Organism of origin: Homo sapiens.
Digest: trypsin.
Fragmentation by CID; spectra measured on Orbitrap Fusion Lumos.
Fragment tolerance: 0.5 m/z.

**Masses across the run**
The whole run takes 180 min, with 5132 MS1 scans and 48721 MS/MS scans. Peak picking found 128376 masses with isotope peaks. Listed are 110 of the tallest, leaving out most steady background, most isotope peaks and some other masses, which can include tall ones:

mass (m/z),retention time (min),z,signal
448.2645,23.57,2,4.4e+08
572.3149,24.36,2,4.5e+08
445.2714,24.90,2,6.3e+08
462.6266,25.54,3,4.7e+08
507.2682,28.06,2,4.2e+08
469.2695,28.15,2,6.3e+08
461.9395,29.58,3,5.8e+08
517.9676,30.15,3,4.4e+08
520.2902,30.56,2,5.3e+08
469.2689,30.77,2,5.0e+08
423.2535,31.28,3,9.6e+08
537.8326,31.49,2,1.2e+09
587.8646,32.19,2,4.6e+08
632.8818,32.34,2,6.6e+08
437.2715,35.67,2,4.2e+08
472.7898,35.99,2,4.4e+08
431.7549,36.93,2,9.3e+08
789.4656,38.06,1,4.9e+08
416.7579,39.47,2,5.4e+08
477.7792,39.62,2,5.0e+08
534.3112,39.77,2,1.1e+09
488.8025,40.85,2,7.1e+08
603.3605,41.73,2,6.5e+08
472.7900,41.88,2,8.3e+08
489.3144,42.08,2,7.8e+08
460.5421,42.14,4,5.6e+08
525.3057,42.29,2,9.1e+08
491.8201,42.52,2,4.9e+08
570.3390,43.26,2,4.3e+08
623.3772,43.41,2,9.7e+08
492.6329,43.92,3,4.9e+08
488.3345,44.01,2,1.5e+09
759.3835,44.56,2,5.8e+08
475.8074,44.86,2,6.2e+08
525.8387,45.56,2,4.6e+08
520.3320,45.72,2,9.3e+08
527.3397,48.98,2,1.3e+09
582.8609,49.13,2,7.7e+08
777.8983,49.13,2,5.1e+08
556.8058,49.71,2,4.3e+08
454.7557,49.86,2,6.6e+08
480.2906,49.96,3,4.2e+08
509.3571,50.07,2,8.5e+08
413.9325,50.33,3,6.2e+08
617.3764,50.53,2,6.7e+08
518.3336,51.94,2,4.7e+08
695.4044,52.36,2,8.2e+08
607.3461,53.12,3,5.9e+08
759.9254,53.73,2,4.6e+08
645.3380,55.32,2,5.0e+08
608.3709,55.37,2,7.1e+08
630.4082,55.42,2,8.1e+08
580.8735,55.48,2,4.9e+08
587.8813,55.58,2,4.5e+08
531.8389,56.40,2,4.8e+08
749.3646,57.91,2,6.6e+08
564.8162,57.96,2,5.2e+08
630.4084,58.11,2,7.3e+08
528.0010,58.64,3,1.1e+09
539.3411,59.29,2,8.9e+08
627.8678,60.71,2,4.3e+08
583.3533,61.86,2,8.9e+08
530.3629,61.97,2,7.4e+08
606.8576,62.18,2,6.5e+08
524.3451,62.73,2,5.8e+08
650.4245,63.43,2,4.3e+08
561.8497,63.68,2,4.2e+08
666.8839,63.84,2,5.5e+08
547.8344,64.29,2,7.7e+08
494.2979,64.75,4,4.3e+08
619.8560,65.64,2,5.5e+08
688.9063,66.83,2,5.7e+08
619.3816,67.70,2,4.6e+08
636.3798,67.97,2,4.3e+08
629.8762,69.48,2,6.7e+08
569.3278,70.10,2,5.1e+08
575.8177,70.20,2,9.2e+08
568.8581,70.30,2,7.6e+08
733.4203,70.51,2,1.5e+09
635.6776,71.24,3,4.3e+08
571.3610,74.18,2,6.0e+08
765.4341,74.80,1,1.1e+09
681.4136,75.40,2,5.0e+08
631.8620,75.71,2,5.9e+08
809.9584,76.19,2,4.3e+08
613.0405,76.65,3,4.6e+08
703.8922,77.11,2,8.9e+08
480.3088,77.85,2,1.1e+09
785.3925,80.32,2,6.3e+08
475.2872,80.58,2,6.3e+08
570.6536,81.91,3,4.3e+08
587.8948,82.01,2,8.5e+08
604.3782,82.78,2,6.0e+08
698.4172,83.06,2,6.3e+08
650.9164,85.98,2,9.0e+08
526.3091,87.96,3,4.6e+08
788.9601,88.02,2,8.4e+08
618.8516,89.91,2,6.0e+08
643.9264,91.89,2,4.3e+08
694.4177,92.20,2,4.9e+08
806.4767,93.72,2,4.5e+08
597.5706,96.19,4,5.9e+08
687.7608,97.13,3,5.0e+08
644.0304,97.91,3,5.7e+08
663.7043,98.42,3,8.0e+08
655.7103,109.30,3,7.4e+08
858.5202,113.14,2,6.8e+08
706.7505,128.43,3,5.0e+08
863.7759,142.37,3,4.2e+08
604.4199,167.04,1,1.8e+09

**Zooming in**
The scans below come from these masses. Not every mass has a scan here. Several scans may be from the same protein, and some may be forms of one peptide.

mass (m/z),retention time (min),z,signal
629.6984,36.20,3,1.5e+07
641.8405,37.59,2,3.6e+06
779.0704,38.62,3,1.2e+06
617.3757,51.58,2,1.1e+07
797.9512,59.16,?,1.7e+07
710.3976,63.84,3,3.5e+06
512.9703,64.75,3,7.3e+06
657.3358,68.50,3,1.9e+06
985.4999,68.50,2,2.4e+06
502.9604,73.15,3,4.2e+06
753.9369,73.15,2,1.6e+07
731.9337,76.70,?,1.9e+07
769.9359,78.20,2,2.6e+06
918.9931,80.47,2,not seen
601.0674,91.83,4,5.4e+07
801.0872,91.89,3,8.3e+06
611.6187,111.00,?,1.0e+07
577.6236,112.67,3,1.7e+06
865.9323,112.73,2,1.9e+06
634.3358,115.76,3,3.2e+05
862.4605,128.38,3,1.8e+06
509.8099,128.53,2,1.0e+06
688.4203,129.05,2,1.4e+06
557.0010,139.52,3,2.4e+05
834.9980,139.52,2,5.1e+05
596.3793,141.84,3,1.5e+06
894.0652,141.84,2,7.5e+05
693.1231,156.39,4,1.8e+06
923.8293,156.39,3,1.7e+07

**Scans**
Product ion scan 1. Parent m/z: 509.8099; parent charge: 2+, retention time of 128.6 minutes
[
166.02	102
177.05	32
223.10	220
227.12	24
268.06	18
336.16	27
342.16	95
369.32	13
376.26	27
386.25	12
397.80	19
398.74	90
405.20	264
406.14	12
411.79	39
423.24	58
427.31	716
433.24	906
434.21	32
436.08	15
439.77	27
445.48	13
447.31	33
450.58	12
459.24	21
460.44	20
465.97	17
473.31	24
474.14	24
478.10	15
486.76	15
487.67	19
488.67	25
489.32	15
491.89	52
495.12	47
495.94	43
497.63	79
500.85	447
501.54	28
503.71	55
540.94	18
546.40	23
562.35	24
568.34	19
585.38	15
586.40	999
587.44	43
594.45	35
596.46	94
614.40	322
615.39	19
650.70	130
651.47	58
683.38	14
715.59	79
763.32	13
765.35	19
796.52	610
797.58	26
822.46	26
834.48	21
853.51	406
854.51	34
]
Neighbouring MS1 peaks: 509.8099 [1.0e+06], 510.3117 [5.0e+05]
Peak identities:
166.02,y_1
223.10,y_2
336.16,y_3
433.24,y_4
546.40,y_5
473.31,b_3
586.40,b_4
796.52,b_6
853.51,b_7
500.85,p-H2O 2+
434.21,y_4 iso1
587.44,b_4 iso1
797.58,b_6 iso1
854.51,b_7 iso1
Ranking:
1) [TMT6plex]-GVSLPLGF 0.99

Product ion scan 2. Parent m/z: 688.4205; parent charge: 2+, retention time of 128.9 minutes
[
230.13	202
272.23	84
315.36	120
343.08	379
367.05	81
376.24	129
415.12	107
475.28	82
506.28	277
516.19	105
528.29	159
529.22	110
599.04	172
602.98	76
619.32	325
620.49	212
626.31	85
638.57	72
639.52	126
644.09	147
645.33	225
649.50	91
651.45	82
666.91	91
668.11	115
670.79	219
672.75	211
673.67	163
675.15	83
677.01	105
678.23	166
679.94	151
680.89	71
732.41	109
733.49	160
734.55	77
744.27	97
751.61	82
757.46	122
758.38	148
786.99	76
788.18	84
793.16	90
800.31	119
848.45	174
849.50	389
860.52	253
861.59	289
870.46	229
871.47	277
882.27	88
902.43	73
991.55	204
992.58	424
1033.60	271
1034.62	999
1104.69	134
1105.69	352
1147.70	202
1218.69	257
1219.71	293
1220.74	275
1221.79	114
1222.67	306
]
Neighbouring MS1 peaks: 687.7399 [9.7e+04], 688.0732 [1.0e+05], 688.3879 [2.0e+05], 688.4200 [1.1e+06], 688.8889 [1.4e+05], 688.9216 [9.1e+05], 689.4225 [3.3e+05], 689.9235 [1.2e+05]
Peak identities:
272.23,y_2
516.19,y_4
757.46,y_6
870.46,y_7
1033.60,y_8
343.08,b_1
506.28,b_2
619.32,b_3
732.41,b_4
860.52,b_5
991.55,b_6
1104.69,b_7
Ranking:
1) [TMT6plex]-LYLIQMIPR 0.99

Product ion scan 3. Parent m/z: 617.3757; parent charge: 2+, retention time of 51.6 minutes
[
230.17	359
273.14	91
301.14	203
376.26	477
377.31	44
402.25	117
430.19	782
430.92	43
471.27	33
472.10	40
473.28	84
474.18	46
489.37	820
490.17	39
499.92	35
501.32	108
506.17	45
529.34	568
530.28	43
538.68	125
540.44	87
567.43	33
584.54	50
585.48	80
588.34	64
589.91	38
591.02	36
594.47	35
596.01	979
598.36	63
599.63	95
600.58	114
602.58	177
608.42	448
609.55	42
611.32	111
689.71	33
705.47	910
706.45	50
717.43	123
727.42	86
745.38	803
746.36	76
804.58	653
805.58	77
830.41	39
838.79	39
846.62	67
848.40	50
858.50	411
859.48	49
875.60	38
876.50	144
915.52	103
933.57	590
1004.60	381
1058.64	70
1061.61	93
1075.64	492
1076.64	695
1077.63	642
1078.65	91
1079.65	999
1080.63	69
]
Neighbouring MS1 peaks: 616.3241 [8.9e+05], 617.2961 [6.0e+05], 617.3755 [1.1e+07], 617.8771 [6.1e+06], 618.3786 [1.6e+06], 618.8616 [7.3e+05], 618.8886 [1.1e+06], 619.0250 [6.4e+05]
Peak identities:
376.26,y_1
489.37,y_2
705.47,y_4
804.58,y_5
933.57,y_6
301.14,b_1
430.19,b_2
529.34,b_3
745.38,b_5
858.50,b_6
471.27,y_2-H2O
915.52,y_6-H2O
598.36,b_4-H2O
727.42,b_5-H2O
273.14,a_1
402.25,a_2
501.32,a_3
588.34,a_4
717.43,a_5
608.42,p-H2O 2+
377.31,y_1 iso1
530.28,b_3 iso1
706.45,y_4 iso1
746.36,b_5 iso1
805.58,y_5 iso1
859.48,b_6 iso1
Ranking:
1) [TMT6plex]-AEVSELK[TMT6plex] 0.70

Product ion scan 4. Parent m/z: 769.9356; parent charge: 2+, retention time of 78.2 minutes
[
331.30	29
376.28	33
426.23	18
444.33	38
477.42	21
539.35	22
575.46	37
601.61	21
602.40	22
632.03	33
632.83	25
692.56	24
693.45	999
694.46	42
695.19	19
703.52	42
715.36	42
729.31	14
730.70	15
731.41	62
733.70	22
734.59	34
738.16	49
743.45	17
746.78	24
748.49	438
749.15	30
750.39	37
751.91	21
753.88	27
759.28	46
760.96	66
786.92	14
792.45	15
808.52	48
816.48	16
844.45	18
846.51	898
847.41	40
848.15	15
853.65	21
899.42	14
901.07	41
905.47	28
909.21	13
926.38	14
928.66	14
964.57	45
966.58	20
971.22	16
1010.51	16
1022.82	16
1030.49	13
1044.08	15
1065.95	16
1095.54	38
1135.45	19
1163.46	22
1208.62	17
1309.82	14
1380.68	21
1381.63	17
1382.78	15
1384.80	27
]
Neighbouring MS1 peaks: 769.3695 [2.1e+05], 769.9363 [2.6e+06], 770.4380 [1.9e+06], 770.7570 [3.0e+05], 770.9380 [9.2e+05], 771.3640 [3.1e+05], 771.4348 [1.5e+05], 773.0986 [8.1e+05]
Peak identities:
376.28,y_1
539.35,y_2
693.45,y_4
808.52,y_5
964.57,y_7
1095.54,y_8
331.30,b_1
444.33,b_2
575.46,b_3
731.41,b_5
846.51,b_6
703.52,a_5
760.96,p-H2O 2+
694.46,y_4 iso1
847.41,b_6 iso1
Ranking:
1) [TMT6plex]-TLMGVDPGYK[TMT6plex] 0.99

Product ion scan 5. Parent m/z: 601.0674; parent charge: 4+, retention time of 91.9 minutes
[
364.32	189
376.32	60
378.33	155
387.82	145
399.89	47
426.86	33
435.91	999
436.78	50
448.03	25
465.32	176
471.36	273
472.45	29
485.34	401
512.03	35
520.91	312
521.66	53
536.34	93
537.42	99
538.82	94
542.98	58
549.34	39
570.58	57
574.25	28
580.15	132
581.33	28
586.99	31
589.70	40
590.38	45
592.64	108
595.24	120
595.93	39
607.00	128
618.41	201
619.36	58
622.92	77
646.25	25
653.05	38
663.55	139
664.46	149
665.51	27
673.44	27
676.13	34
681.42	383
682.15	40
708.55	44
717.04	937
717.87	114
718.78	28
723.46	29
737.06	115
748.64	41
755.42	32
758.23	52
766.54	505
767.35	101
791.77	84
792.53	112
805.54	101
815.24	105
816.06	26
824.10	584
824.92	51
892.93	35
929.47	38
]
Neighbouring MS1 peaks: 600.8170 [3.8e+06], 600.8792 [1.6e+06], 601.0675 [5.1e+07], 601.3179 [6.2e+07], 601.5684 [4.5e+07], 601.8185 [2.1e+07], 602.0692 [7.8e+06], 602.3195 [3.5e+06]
Peak identities:
376.32,y_1
536.34,y_2
664.46,y_3
792.53,y_4
929.47,y_5
465.32,y_5 2+
538.82,y_6 2+
653.05,y_8 2+
681.42,y_9 2+
717.04,y_10 2+
766.54,y_11 2+
824.10,y_12 2+
471.36,b_2
618.41,b_3
755.42,b_4
378.33,b_4 2+
485.34,b_6 2+
520.91,b_7 2+
607.00,b_9 2+
663.55,b_10 2+
737.06,b_11 2+
805.54,b_12 2+
580.15,b_13 3+
435.91,b_5 2+ or y_8 3+
472.45,b_2 iso1
619.36,b_3 iso1
665.51,y_3 iso1
Ranking:
1) [TMT6plex]-LQFHDVAGDIFHQQC[Carbamidomethyl]K[TMT6plex] 0.99

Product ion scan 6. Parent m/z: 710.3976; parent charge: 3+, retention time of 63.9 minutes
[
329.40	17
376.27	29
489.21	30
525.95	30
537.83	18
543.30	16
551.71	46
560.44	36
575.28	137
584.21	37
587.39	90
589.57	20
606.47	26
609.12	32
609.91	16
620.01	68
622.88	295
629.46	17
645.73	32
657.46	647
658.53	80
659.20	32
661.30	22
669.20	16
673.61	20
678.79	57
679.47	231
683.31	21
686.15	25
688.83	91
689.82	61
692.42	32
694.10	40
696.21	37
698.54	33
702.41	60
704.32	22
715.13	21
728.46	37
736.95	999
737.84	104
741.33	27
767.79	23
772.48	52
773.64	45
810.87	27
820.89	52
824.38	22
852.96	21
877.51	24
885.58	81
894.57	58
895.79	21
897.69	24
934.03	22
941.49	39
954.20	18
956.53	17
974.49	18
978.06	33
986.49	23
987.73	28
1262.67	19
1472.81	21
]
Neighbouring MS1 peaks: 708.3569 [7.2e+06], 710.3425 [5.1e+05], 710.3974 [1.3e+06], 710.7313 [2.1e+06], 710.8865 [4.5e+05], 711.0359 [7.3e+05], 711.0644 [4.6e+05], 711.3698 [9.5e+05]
Peak identities:
376.27,y_1
560.44,y_3
657.46,y_4
772.48,y_5
885.58,y_6
974.49,b_6
551.71,b_7 2+
587.39,b_8 2+
622.88,b_9 2+
679.47,b_10 2+
1472.81,b_11
736.95,b_11 2+
820.89,b_13 2+
877.51,b_14 2+
658.53,y_4 iso1
Ranking:
1) [TMT6plex]-REMEAQQAALDPALK[TMT6plex] 0.99

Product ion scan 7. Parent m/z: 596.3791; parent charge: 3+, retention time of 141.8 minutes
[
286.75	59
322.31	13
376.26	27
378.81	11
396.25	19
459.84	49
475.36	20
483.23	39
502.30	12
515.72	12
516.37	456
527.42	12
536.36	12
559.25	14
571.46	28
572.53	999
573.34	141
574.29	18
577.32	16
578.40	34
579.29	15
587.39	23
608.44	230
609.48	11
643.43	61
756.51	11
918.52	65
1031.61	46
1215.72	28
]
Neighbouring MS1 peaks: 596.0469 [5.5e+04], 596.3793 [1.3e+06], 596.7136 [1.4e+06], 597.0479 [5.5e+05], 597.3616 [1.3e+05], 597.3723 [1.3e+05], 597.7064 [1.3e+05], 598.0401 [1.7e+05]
Peak identities:
376.26,y_1
475.36,y_2
572.53,y_3
286.75,y_3 2+
643.43,y_4
756.51,y_5
577.32,b_3
918.52,b_6
459.84,b_6 2+
1031.61,b_7
516.37,b_7 2+
1215.72,b_9
608.44,b_9 2+
573.34,y_3 iso1
Ranking:
1) [TMT6plex]-LYAPPFILAPVK[TMT6plex] 0.99

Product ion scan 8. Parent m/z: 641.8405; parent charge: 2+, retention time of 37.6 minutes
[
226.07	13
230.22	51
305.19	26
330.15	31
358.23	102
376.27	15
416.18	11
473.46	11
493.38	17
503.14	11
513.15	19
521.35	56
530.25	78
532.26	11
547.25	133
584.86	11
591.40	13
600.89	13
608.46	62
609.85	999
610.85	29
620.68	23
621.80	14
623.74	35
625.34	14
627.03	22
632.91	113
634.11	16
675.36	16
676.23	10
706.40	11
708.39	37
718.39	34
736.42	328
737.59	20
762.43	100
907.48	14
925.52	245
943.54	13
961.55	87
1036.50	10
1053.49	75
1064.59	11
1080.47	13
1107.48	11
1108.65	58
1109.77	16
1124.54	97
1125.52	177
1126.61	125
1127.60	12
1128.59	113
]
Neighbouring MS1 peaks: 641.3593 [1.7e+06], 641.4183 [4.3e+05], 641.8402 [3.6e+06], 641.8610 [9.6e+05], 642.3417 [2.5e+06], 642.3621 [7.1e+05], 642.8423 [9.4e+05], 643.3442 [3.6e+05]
Peak identities:
547.25,y_4
762.43,y_6
925.52,y_7
358.23,b_1
521.35,b_2
608.46,b_3
736.42,b_4
961.55,b_6
1108.65,b_7
305.19,y_2-NH3
530.25,y_4-NH3
718.39,b_4-H2O
330.15,a_1
708.39,a_4
632.91,p-H2O 2+
737.59,b_4 iso1
1109.77,b_7 iso1
Ranking:
1) [TMT6plex]-QYSQPQFR 0.99

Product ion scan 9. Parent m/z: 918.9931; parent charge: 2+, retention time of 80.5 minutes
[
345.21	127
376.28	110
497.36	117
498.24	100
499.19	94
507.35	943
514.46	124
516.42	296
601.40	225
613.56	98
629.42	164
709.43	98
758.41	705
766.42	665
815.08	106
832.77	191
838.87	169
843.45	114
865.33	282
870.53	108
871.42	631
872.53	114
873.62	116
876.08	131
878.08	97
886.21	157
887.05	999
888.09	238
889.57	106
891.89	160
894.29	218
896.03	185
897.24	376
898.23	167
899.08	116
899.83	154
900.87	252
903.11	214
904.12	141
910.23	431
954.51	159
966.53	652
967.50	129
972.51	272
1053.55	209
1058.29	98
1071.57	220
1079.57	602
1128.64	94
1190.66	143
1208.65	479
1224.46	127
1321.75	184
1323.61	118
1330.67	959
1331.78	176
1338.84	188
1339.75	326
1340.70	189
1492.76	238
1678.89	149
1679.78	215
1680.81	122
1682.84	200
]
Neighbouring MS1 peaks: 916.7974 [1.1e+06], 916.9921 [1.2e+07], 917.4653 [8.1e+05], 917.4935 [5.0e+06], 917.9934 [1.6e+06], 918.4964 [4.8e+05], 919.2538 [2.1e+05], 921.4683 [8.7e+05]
Peak identities:
376.28,y_1
507.35,y_2
709.43,y_4
766.42,y_5
865.33,y_6
966.53,y_7
1079.57,y_8
1208.65,y_9
1321.75,y_10
1492.76,y_12
345.21,b_1
629.42,b_4
758.41,b_5
871.42,b_6
972.51,b_7
1071.57,b_8
1128.64,b_9
1330.67,b_11
1190.66,y_9-H2O
954.51,b_7-H2O
1053.55,b_8-H2O
601.40,a_4
843.45,a_6
910.23,p-H2O 2+
872.53,b_6 iso1
967.50,y_7 iso1
1331.78,b_11 iso1
Ranking:
1) [TMT6plex]-DGNIEITVGSDMK[TMT6plex] 0.99

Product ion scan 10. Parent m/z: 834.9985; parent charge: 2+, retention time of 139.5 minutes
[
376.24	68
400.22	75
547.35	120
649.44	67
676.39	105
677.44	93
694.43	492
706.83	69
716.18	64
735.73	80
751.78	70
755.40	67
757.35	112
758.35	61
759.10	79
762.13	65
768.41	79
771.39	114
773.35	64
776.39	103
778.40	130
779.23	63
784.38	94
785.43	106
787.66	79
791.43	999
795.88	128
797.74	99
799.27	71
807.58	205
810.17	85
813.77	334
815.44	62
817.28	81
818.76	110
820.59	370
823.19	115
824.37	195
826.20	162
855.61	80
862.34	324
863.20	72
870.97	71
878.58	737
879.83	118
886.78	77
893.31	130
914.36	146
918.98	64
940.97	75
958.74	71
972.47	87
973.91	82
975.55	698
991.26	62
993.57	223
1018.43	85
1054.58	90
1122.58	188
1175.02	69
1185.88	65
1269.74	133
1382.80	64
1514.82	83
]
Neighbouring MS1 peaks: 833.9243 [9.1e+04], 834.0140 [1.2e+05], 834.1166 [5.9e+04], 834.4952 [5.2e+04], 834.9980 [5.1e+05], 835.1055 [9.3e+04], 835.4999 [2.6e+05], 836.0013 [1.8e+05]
Peak identities:
694.43,y_6
807.58,y_7
878.58,y_8
993.57,y_9
1122.58,y_10
1269.74,y_11
1382.80,y_12
400.22,b_2
547.35,b_3
676.39,b_4
791.43,b_5
862.34,b_6
975.55,b_7
773.35,b_5-H2O
1054.58,b_8-H2O
826.20,p-H2O 2+
863.20,b_6 iso1
Ranking:
1) [TMT6plex]-GLFEDALPPIVLR 0.99

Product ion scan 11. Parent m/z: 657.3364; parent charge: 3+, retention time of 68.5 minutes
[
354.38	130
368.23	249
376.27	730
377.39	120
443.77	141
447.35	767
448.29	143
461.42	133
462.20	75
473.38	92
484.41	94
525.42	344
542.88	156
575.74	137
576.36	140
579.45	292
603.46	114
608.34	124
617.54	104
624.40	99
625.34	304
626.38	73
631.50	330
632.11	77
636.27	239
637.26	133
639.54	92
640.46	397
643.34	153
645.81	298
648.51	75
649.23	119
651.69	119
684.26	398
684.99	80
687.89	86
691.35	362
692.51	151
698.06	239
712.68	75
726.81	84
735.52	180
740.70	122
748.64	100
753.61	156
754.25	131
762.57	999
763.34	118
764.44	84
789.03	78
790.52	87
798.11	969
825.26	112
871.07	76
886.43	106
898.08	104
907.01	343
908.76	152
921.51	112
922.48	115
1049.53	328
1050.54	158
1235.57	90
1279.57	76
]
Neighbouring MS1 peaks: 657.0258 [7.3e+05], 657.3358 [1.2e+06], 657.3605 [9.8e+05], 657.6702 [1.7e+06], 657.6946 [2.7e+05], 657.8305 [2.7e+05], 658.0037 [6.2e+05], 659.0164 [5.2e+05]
Peak identities:
376.27,y_1
447.35,y_2
576.36,y_3
691.35,y_4
921.51,y_6
461.42,y_6 2+
542.88,y_7 2+
1235.57,y_8
579.45,b_3
636.27,b_4
735.52,b_5
368.23,b_5 2+
886.43,b_6
443.77,b_6 2+
1049.53,b_7
525.42,b_7 2+
575.74,b_8 2+
1279.57,b_9
640.46,b_9 2+
698.06,b_10 2+
762.57,b_11 2+
798.11,b_12 2+
631.50,b_9-H2O 2+
789.03,b_12-H2O 2+
377.39,y_1 iso1
448.29,y_2 iso1
637.26,b_4 iso1
692.51,y_4 iso1
1050.54,b_7 iso1
Ranking:
1) [TMT6plex]-HLVGVC[Trioxidation]YTEDEAK[TMT6plex] 0.90

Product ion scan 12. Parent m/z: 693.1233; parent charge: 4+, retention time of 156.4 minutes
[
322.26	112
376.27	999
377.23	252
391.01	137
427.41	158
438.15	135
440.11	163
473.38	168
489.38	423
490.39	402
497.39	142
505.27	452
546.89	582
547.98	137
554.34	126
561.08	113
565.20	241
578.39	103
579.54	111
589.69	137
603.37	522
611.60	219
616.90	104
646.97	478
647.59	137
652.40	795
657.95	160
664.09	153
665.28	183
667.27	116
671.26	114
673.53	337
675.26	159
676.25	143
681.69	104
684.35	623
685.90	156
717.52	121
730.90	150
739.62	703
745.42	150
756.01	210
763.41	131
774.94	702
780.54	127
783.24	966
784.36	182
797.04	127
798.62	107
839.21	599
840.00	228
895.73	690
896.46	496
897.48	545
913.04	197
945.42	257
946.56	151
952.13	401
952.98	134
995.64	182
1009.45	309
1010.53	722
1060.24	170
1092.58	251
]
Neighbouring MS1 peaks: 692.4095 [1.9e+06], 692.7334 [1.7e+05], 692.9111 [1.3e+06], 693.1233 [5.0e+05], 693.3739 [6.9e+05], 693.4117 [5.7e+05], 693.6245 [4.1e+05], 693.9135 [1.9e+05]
Peak identities:
376.27,y_1
505.27,y_2
652.40,y_3
780.54,y_4
611.60,y_9 2+
783.24,y_13 2+
913.04,y_15 2+
745.42,b_5
945.42,b_7
1092.58,b_8
774.94,b_13 2+
839.21,b_15 2+
895.73,b_16 2+
952.13,b_17 2+
995.64,b_18 2+
763.41,y_4-NH3
673.53,b_11-H2O 2+
646.97,y_10 2+ or b_10 2+
739.62,y_12 2+ or b_12 2+
377.23,y_1 iso1
946.56,b_7 iso1
Ranking:
1) [TMT6plex]-LTADDEAFLSANAGAILSQFEK[TMT6plex] 0.99

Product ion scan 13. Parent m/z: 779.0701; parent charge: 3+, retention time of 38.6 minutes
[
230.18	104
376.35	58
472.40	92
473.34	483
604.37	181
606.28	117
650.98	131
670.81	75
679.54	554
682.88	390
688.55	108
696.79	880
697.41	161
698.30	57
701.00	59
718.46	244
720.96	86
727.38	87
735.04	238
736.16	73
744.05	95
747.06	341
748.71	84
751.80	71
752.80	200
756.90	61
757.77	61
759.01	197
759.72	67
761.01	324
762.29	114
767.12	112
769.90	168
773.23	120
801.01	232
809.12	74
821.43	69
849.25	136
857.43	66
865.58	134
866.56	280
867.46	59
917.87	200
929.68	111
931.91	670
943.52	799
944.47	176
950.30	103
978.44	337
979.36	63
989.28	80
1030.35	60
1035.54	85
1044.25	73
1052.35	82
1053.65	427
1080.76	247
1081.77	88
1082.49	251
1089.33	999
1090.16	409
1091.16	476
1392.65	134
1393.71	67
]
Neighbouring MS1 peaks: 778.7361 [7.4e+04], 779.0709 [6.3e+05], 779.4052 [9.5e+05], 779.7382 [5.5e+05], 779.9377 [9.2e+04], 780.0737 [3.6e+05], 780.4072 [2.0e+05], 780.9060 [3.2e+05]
Peak identities:
376.35,y_1
473.34,y_2
604.37,y_3
718.46,y_4
943.52,y_6
472.40,y_6 2+
650.98,y_7 2+
679.54,y_8 2+
744.05,y_9 2+
865.58,y_11 2+
606.28,b_3
849.25,b_5
978.44,b_6
1035.54,b_7
1392.65,b_8
696.79,b_8 2+
866.56,b_11 2+
931.91,b_12 2+
735.04,y_9-H2O 2+
821.43,a_5
773.23,p-H2O 3+
944.47,y_6 iso1
979.36,b_6 iso1
1393.71,b_8 iso1
Ranking:
1) [TMT6plex]-SC[Carbamidomethyl]EENEGK[TMT6plex]PQNMPK[TMT6plex] 0.99

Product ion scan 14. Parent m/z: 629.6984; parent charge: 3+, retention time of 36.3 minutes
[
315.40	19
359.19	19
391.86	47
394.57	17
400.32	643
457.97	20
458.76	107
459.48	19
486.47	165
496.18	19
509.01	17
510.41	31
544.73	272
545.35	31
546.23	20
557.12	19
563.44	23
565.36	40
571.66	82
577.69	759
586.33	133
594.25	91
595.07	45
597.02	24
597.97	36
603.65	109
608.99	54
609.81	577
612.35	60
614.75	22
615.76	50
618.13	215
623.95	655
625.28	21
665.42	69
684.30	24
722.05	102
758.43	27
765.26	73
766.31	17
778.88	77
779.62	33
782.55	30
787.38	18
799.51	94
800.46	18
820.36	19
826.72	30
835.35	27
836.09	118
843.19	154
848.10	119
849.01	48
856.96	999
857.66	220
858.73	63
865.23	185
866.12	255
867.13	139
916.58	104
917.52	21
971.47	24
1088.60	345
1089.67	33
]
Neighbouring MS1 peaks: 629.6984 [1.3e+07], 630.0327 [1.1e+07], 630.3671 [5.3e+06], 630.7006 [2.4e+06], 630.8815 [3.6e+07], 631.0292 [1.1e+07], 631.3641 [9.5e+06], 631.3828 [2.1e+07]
Peak identities:
799.51,y_7
400.32,y_7 2+
971.47,y_9
486.47,y_9 2+
586.33,y_11 2+
765.26,y_12 2+
916.58,b_4
458.76,b_4 2+
1088.60,b_6
544.73,b_6 2+
594.25,b_7 2+
665.42,b_9 2+
722.05,b_10 2+
778.88,b_11 2+
856.96,b_12 2+
612.35,y_5-NH3
848.10,b_12-H2O 2+
623.95,p-H2O 3+
800.46,y_7 iso1
917.52,b_4 iso1
1089.67,b_6 iso1
Ranking:
1) [TMT6plex]-EK[TMT6plex]AEGDVAALNRR 0.99

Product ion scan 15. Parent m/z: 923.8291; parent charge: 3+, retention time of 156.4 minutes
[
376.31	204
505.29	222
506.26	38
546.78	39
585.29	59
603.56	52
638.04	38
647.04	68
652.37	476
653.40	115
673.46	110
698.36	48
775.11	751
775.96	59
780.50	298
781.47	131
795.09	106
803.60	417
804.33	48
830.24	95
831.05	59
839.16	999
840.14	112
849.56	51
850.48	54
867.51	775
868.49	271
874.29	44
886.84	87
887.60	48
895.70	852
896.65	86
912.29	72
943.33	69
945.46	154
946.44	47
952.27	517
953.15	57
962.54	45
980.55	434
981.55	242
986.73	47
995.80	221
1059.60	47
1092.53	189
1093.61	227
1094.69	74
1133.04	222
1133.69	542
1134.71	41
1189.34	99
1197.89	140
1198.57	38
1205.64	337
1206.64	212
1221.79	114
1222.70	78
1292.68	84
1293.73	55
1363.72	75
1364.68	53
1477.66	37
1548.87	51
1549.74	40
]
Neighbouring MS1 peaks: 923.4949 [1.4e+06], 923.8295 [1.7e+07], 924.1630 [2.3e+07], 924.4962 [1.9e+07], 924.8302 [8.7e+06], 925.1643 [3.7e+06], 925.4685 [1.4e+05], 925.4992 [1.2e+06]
Same neutral mass as scan 12, at another charge and at about the same time. The peaks in common include that scan's b_15 2+, b_16 2+, b_17 2+, b_18 2+, y_1, y_2, y_3 and y_4.
Peak identities:
376.31,y_1
505.29,y_2
652.37,y_3
780.50,y_4
867.51,y_5
980.55,y_6
1093.61,y_7
1221.79,y_9
874.29,b_6
945.46,b_7
1092.53,b_8
1205.64,b_9
1363.72,b_11
1477.66,b_12
1548.87,b_13
775.11,b_13 2+
803.60,b_14 2+
839.16,b_15 2+
895.70,b_16 2+
952.27,b_17 2+
995.80,b_18 2+
1059.60,b_19 2+
1133.04,b_20 2+
1197.89,b_21 2+
849.56,y_5-H2O
850.48,y_5-NH3
962.54,y_6-H2O
673.46,b_11-H2O 2+
986.73,b_18-H2O 2+
1292.68,b_10 or y_10
506.26,y_2 iso1
653.40,y_3 iso1
781.47,y_4 iso1
868.49,y_5 iso1
946.44,b_7 iso1
981.55,y_6 iso1
1094.69,y_7 iso1
1206.64,b_9 iso1
1222.70,y_9 iso1
1364.68,b_11 iso1
1549.74,b_13 iso1
Ranking:
1) [TMT6plex]-LTADDEAFLSANAGAILSQFEK[TMT6plex] 0.99

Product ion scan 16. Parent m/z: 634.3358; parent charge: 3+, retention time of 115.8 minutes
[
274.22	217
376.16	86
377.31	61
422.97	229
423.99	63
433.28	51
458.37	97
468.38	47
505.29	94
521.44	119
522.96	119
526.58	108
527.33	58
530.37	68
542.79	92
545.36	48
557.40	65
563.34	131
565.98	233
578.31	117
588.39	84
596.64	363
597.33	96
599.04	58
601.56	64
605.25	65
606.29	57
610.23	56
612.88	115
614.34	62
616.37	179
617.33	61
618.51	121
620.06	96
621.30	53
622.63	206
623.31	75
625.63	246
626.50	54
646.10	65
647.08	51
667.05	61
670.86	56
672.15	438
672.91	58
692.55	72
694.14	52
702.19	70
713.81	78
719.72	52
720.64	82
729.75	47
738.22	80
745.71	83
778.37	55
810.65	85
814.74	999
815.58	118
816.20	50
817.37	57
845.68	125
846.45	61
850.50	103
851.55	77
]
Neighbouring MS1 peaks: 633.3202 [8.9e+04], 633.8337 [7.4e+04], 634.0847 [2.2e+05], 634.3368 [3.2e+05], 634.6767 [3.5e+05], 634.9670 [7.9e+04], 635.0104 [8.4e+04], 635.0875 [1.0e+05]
Peak identities: no assignments
Ranking: no reliable match

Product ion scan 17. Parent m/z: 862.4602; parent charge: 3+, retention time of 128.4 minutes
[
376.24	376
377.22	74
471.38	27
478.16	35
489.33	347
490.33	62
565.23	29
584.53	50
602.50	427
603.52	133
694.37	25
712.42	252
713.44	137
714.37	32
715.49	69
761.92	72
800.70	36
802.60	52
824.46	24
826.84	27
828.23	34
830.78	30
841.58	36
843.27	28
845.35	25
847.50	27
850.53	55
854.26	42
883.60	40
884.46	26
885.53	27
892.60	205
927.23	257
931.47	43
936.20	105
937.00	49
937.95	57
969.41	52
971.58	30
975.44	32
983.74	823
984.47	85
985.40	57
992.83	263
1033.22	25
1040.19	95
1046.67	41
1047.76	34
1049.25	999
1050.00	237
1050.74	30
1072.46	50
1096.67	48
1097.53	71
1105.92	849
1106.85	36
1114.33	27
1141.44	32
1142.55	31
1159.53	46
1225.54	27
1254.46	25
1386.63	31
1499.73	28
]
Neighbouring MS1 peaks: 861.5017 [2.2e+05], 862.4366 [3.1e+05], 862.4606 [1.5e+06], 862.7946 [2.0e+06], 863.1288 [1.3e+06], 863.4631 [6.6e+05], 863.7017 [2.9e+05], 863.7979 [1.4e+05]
Peak identities:
376.24,y_1
489.33,y_2
602.50,y_3
715.49,y_4
802.60,y_5
1046.67,y_7
565.23,b_3
712.42,b_4
969.41,b_6
1097.53,b_7
1225.54,b_8
892.60,b_13 2+
936.20,b_14 2+
992.83,b_15 2+
1049.25,b_16 2+
1105.92,b_17 2+
471.38,y_2-H2O
694.37,b_4-H2O
927.23,b_14-H2O 2+
983.74,b_15-H2O 2+
1040.19,b_16-H2O 2+
377.22,y_1 iso1
490.33,y_2 iso1
603.52,y_3 iso1
713.44,b_4 iso1
1047.76,y_7 iso1
Ranking:
1) [TMT6plex]-TFSFPC[Carbamidomethyl]QQNSLDESILLK[TMT6plex] 0.99

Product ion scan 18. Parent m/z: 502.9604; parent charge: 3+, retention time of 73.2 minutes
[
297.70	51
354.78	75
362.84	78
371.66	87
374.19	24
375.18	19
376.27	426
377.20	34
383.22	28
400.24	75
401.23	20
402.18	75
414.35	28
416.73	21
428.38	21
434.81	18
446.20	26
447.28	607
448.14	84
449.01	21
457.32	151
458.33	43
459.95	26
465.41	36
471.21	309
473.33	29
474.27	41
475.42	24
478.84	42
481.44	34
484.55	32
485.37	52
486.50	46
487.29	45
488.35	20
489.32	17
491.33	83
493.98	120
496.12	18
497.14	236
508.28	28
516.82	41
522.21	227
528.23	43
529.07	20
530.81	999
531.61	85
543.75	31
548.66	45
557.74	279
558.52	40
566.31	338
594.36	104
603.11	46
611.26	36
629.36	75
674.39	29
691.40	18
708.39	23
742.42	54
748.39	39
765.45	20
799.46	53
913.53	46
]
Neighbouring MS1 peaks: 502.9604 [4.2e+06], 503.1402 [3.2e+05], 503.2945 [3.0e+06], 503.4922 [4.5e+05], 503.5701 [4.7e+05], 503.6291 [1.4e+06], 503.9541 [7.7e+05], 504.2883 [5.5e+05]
Peak identities:
376.27,y_1
447.28,y_2
594.36,y_3
708.39,y_4
354.78,y_4 2+
471.21,b_2
799.46,b_5
400.24,b_5 2+
913.53,b_6
457.32,b_6 2+
530.81,b_7 2+
566.31,b_8 2+
522.21,b_7-H2O 2+ or b_7-NH3 2+
557.74,b_8-H2O 2+ or b_8-NH3 2+
497.14,p-H2O 3+
377.20,y_1 iso1
448.14,y_2 iso1
Ranking:
1) [TMT6plex]-IQAQENFAK[TMT6plex] 0.99

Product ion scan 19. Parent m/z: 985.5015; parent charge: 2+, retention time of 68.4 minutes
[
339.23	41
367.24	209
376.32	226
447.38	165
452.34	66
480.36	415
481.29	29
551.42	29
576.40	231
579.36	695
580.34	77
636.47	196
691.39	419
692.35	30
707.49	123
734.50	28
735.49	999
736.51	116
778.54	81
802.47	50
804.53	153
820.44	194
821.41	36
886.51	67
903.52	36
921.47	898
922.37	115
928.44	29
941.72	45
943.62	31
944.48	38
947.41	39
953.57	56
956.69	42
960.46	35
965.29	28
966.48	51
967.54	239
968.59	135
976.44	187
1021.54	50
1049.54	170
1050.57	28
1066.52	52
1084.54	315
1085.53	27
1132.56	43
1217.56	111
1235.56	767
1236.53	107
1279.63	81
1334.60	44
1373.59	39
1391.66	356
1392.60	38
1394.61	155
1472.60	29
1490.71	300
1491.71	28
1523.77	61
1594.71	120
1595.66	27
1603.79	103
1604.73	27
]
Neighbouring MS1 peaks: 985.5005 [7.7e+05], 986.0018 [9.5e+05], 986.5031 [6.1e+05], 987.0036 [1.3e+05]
Same neutral mass as scan 11, in a different charge state and at about the same time. Shared peaks include scan 11's b_7, b_9, y_1, y_2, y_3, y_4, y_6 and y_8.
Peak identities:
376.32,y_1
447.38,y_2
576.40,y_3
691.39,y_4
820.44,y_5
921.47,y_6
1084.54,y_7
1235.56,y_8
1334.60,y_9
1391.66,y_10
1490.71,y_11
1603.79,y_12
367.24,b_1
480.36,b_2
579.36,b_3
636.47,b_4
735.49,b_5
886.51,b_6
1049.54,b_7
1279.63,b_9
1394.61,b_10
1523.77,b_11
1594.71,b_12
903.52,y_6-H2O
1066.52,y_7-H2O
1217.56,y_8-H2O
1373.59,y_10-H2O
1472.60,y_11-H2O
1132.56,b_8-H2O
339.23,a_1
452.34,a_2
551.42,a_3
707.49,a_5
1021.54,a_7
976.44,p-H2O 2+
481.29,b_2 iso1
580.34,b_3 iso1
692.35,y_4 iso1
736.51,b_5 iso1
821.41,y_5 iso1
922.37,y_6 iso1
1050.57,b_7 iso1
1085.53,y_7 iso1
1236.53,y_8 iso1
1392.60,y_10 iso1
1491.71,y_11 iso1
1595.66,b_12 iso1
1604.73,y_12 iso1
Ranking:
1) [TMT6plex]-HLVGVC[Trioxidation]YTEDEAK[TMT6plex] 0.90

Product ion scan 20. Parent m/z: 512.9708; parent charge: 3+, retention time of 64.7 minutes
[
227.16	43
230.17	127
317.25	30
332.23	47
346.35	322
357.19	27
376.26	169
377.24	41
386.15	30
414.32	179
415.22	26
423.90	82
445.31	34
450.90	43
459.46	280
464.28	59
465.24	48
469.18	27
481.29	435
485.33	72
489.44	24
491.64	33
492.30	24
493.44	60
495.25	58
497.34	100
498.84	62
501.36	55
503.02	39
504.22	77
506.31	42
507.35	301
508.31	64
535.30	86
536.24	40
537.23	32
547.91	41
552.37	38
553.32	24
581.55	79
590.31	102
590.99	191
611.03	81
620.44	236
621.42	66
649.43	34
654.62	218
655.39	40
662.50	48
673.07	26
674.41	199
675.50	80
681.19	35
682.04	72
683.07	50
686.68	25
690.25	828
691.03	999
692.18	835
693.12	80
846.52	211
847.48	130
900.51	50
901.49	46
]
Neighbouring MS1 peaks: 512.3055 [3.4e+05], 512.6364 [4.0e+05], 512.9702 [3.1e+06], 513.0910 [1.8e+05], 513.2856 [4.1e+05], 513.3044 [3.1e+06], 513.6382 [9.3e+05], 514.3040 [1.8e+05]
Peak identities:
376.26,y_1
620.44,y_3
846.52,y_5
423.90,y_5 2+
611.03,y_8 2+
317.25,b_1
464.28,b_2
535.30,b_3
346.35,b_4 2+
459.46,b_6 2+
674.41,b_4-NH3
507.35,y_2 or a_3
377.24,y_1 iso1
536.24,b_3 iso1
621.42,y_3 iso1
675.50,b_4-NH3 iso1
847.48,y_5 iso1
Ranking:
1) [TMT6plex]-SFARPELMK[TMT6plex] 0.99

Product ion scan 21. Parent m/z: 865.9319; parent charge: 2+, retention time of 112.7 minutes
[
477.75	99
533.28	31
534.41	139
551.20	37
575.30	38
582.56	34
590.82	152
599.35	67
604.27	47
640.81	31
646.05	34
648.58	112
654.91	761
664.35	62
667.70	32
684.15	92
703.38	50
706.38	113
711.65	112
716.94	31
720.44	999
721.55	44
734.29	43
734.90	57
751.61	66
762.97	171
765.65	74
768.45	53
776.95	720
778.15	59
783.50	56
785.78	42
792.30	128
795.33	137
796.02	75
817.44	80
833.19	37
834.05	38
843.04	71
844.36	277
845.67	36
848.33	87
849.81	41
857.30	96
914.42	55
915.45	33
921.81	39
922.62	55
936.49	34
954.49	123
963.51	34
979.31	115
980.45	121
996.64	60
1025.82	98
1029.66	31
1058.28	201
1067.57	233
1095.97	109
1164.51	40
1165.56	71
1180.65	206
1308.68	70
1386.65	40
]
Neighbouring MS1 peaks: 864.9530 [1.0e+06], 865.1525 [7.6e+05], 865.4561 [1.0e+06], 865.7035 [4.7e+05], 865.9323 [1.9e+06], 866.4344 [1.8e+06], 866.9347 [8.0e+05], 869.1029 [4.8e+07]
Peak identities:
551.20,y_4
664.35,y_5
914.42,y_7
1386.65,y_11
575.30,b_3
703.38,b_4
817.44,b_5
954.49,b_6
477.75,b_6 2+
1067.57,b_7
534.41,b_7 2+
1180.65,b_8
590.82,b_8 2+
1308.68,b_9
654.91,b_9 2+
720.44,b_10 2+
776.95,b_11 2+
533.28,y_4-H2O
936.49,b_6-H2O
915.45,y_7 iso1
Ranking:
1) [TMT6plex]-DVMQNHLLQMLC[Carbamidomethyl] 0.99

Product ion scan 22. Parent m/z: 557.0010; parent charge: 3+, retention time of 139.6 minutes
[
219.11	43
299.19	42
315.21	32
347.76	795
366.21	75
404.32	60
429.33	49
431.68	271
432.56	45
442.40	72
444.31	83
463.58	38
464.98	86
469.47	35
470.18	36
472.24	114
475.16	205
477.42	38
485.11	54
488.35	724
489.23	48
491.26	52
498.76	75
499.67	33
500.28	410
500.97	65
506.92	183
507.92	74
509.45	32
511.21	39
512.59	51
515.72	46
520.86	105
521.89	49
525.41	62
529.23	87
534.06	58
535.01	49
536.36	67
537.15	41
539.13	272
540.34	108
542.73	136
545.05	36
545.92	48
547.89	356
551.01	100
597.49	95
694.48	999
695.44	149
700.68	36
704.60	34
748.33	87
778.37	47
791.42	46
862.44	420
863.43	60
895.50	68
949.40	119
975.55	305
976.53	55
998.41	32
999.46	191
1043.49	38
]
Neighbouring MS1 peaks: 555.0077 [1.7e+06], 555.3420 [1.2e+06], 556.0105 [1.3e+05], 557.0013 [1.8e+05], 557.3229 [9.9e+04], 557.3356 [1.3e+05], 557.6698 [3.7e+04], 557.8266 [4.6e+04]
The same neutral mass as scan 10, in a different charge state and at about the same time. The peaks in common include scan 10's b_5, b_6, b_7 and y_6.
Peak identities:
500.28,y_4
597.49,y_5
299.19,y_5 2+
694.48,y_6
347.76,y_6 2+
404.32,y_7 2+
791.42,b_5
862.44,b_6
431.68,b_6 2+
975.55,b_7
488.35,b_7 2+
748.33,b_12 2+
551.01,p-H2O 3+
695.44,y_6 iso1
863.43,b_6 iso1
976.53,b_7 iso1
Ranking:
1) [TMT6plex]-GLFEDALPPIVLR 0.90

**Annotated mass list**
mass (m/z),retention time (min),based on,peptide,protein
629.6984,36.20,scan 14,[TMT6plex]-EK[TMT6plex]AEGDVAALNRR,TPM4
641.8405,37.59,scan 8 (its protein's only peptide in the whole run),[TMT6plex]-QYSQPQFR,PLAT (rests on one peptide)
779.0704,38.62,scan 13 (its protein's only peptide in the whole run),[TMT6plex]-SC[Carbamidomethyl]EENEGK[TMT6plex]PQNMPK[TMT6plex],TCEAL8 (rests on one peptide)
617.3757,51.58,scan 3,[TMT6plex]-AEVSELK[TMT6plex] (uncertain),"TPM4 (or a close relative), if the peptide is right"
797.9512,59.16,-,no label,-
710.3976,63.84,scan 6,[TMT6plex]-REMEAQQAALDPALK[TMT6plex],CUX1
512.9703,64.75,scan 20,[TMT6plex]-SFARPELMK[TMT6plex],SRBD1
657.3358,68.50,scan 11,[TMT6plex]-HLVGVC[Trioxidation]YTEDEAK[TMT6plex],CYC1
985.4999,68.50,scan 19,[TMT6plex]-HLVGVC[Trioxidation]YTEDEAK[TMT6plex],CYC1
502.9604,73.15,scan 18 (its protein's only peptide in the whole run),[TMT6plex]-IQAQENFAK[TMT6plex],C3orf22 (rests on one peptide)
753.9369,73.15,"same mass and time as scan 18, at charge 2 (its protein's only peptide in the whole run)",[TMT6plex]-IQAQENFAK[TMT6plex],C3orf22 (rests on one peptide)
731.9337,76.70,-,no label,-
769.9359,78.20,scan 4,[TMT6plex]-TLMGVDPGYK[TMT6plex],SRBD1
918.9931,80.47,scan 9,[TMT6plex]-DGNIEITVGSDMK[TMT6plex],AASS
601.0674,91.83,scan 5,[TMT6plex]-LQFHDVAGDIFHQQC[Carbamidomethyl]K[TMT6plex],G6PD
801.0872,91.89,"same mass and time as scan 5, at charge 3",[TMT6plex]-LQFHDVAGDIFHQQC[Carbamidomethyl]K[TMT6plex],G6PD
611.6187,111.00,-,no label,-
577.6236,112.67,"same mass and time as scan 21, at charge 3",[TMT6plex]-DVMQNHLLQMLC[Carbamidomethyl],G6PD
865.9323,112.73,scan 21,[TMT6plex]-DVMQNHLLQMLC[Carbamidomethyl],G6PD
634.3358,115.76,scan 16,no label,-
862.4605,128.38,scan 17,[TMT6plex]-TFSFPC[Carbamidomethyl]QQNSLDESILLK[TMT6plex],HK2
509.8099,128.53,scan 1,[TMT6plex]-GVSLPLGF,HK2
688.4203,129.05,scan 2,[TMT6plex]-LYLIQMIPR,TFB2M
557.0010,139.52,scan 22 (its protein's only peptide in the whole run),[TMT6plex]-GLFEDALPPIVLR,WHR1 (rests on one peptide)
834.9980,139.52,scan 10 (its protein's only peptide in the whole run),[TMT6plex]-GLFEDALPPIVLR,WHR1 (rests on one peptide)
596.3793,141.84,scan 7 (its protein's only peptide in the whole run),[TMT6plex]-LYAPPFILAPVK[TMT6plex],MED13 (rests on one peptide)
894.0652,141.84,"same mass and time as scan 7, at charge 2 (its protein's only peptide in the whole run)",[TMT6plex]-LYAPPFILAPVK[TMT6plex],MED13 (rests on one peptide)
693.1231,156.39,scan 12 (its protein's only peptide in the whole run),[TMT6plex]-LTADDEAFLSANAGAILSQFEK[TMT6plex],LZIC (rests on one peptide)
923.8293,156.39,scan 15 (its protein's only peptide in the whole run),[TMT6plex]-LTADDEAFLSANAGAILSQFEK[TMT6plex],LZIC (rests on one peptide)

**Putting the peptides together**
- Scans 1 and 17: 2 peptides of Hexokinase-2 (HK2, P52789). These scans cover residues 593-618 of its 917 residues.
- Scans 4 and 20: 2 peptides of S1 RNA-binding domain-containing protein 1 (SRBD1, Q8N5C6). These scans cover residues 475-483 and 538-547 of its 995 residues.
- Scans 5 and 21: 2 peptides of Glucose-6-phosphate 1-dehydrogenase (G6PD, P11413). These scans cover residues 258-269 and 371-386 of its 515 residues.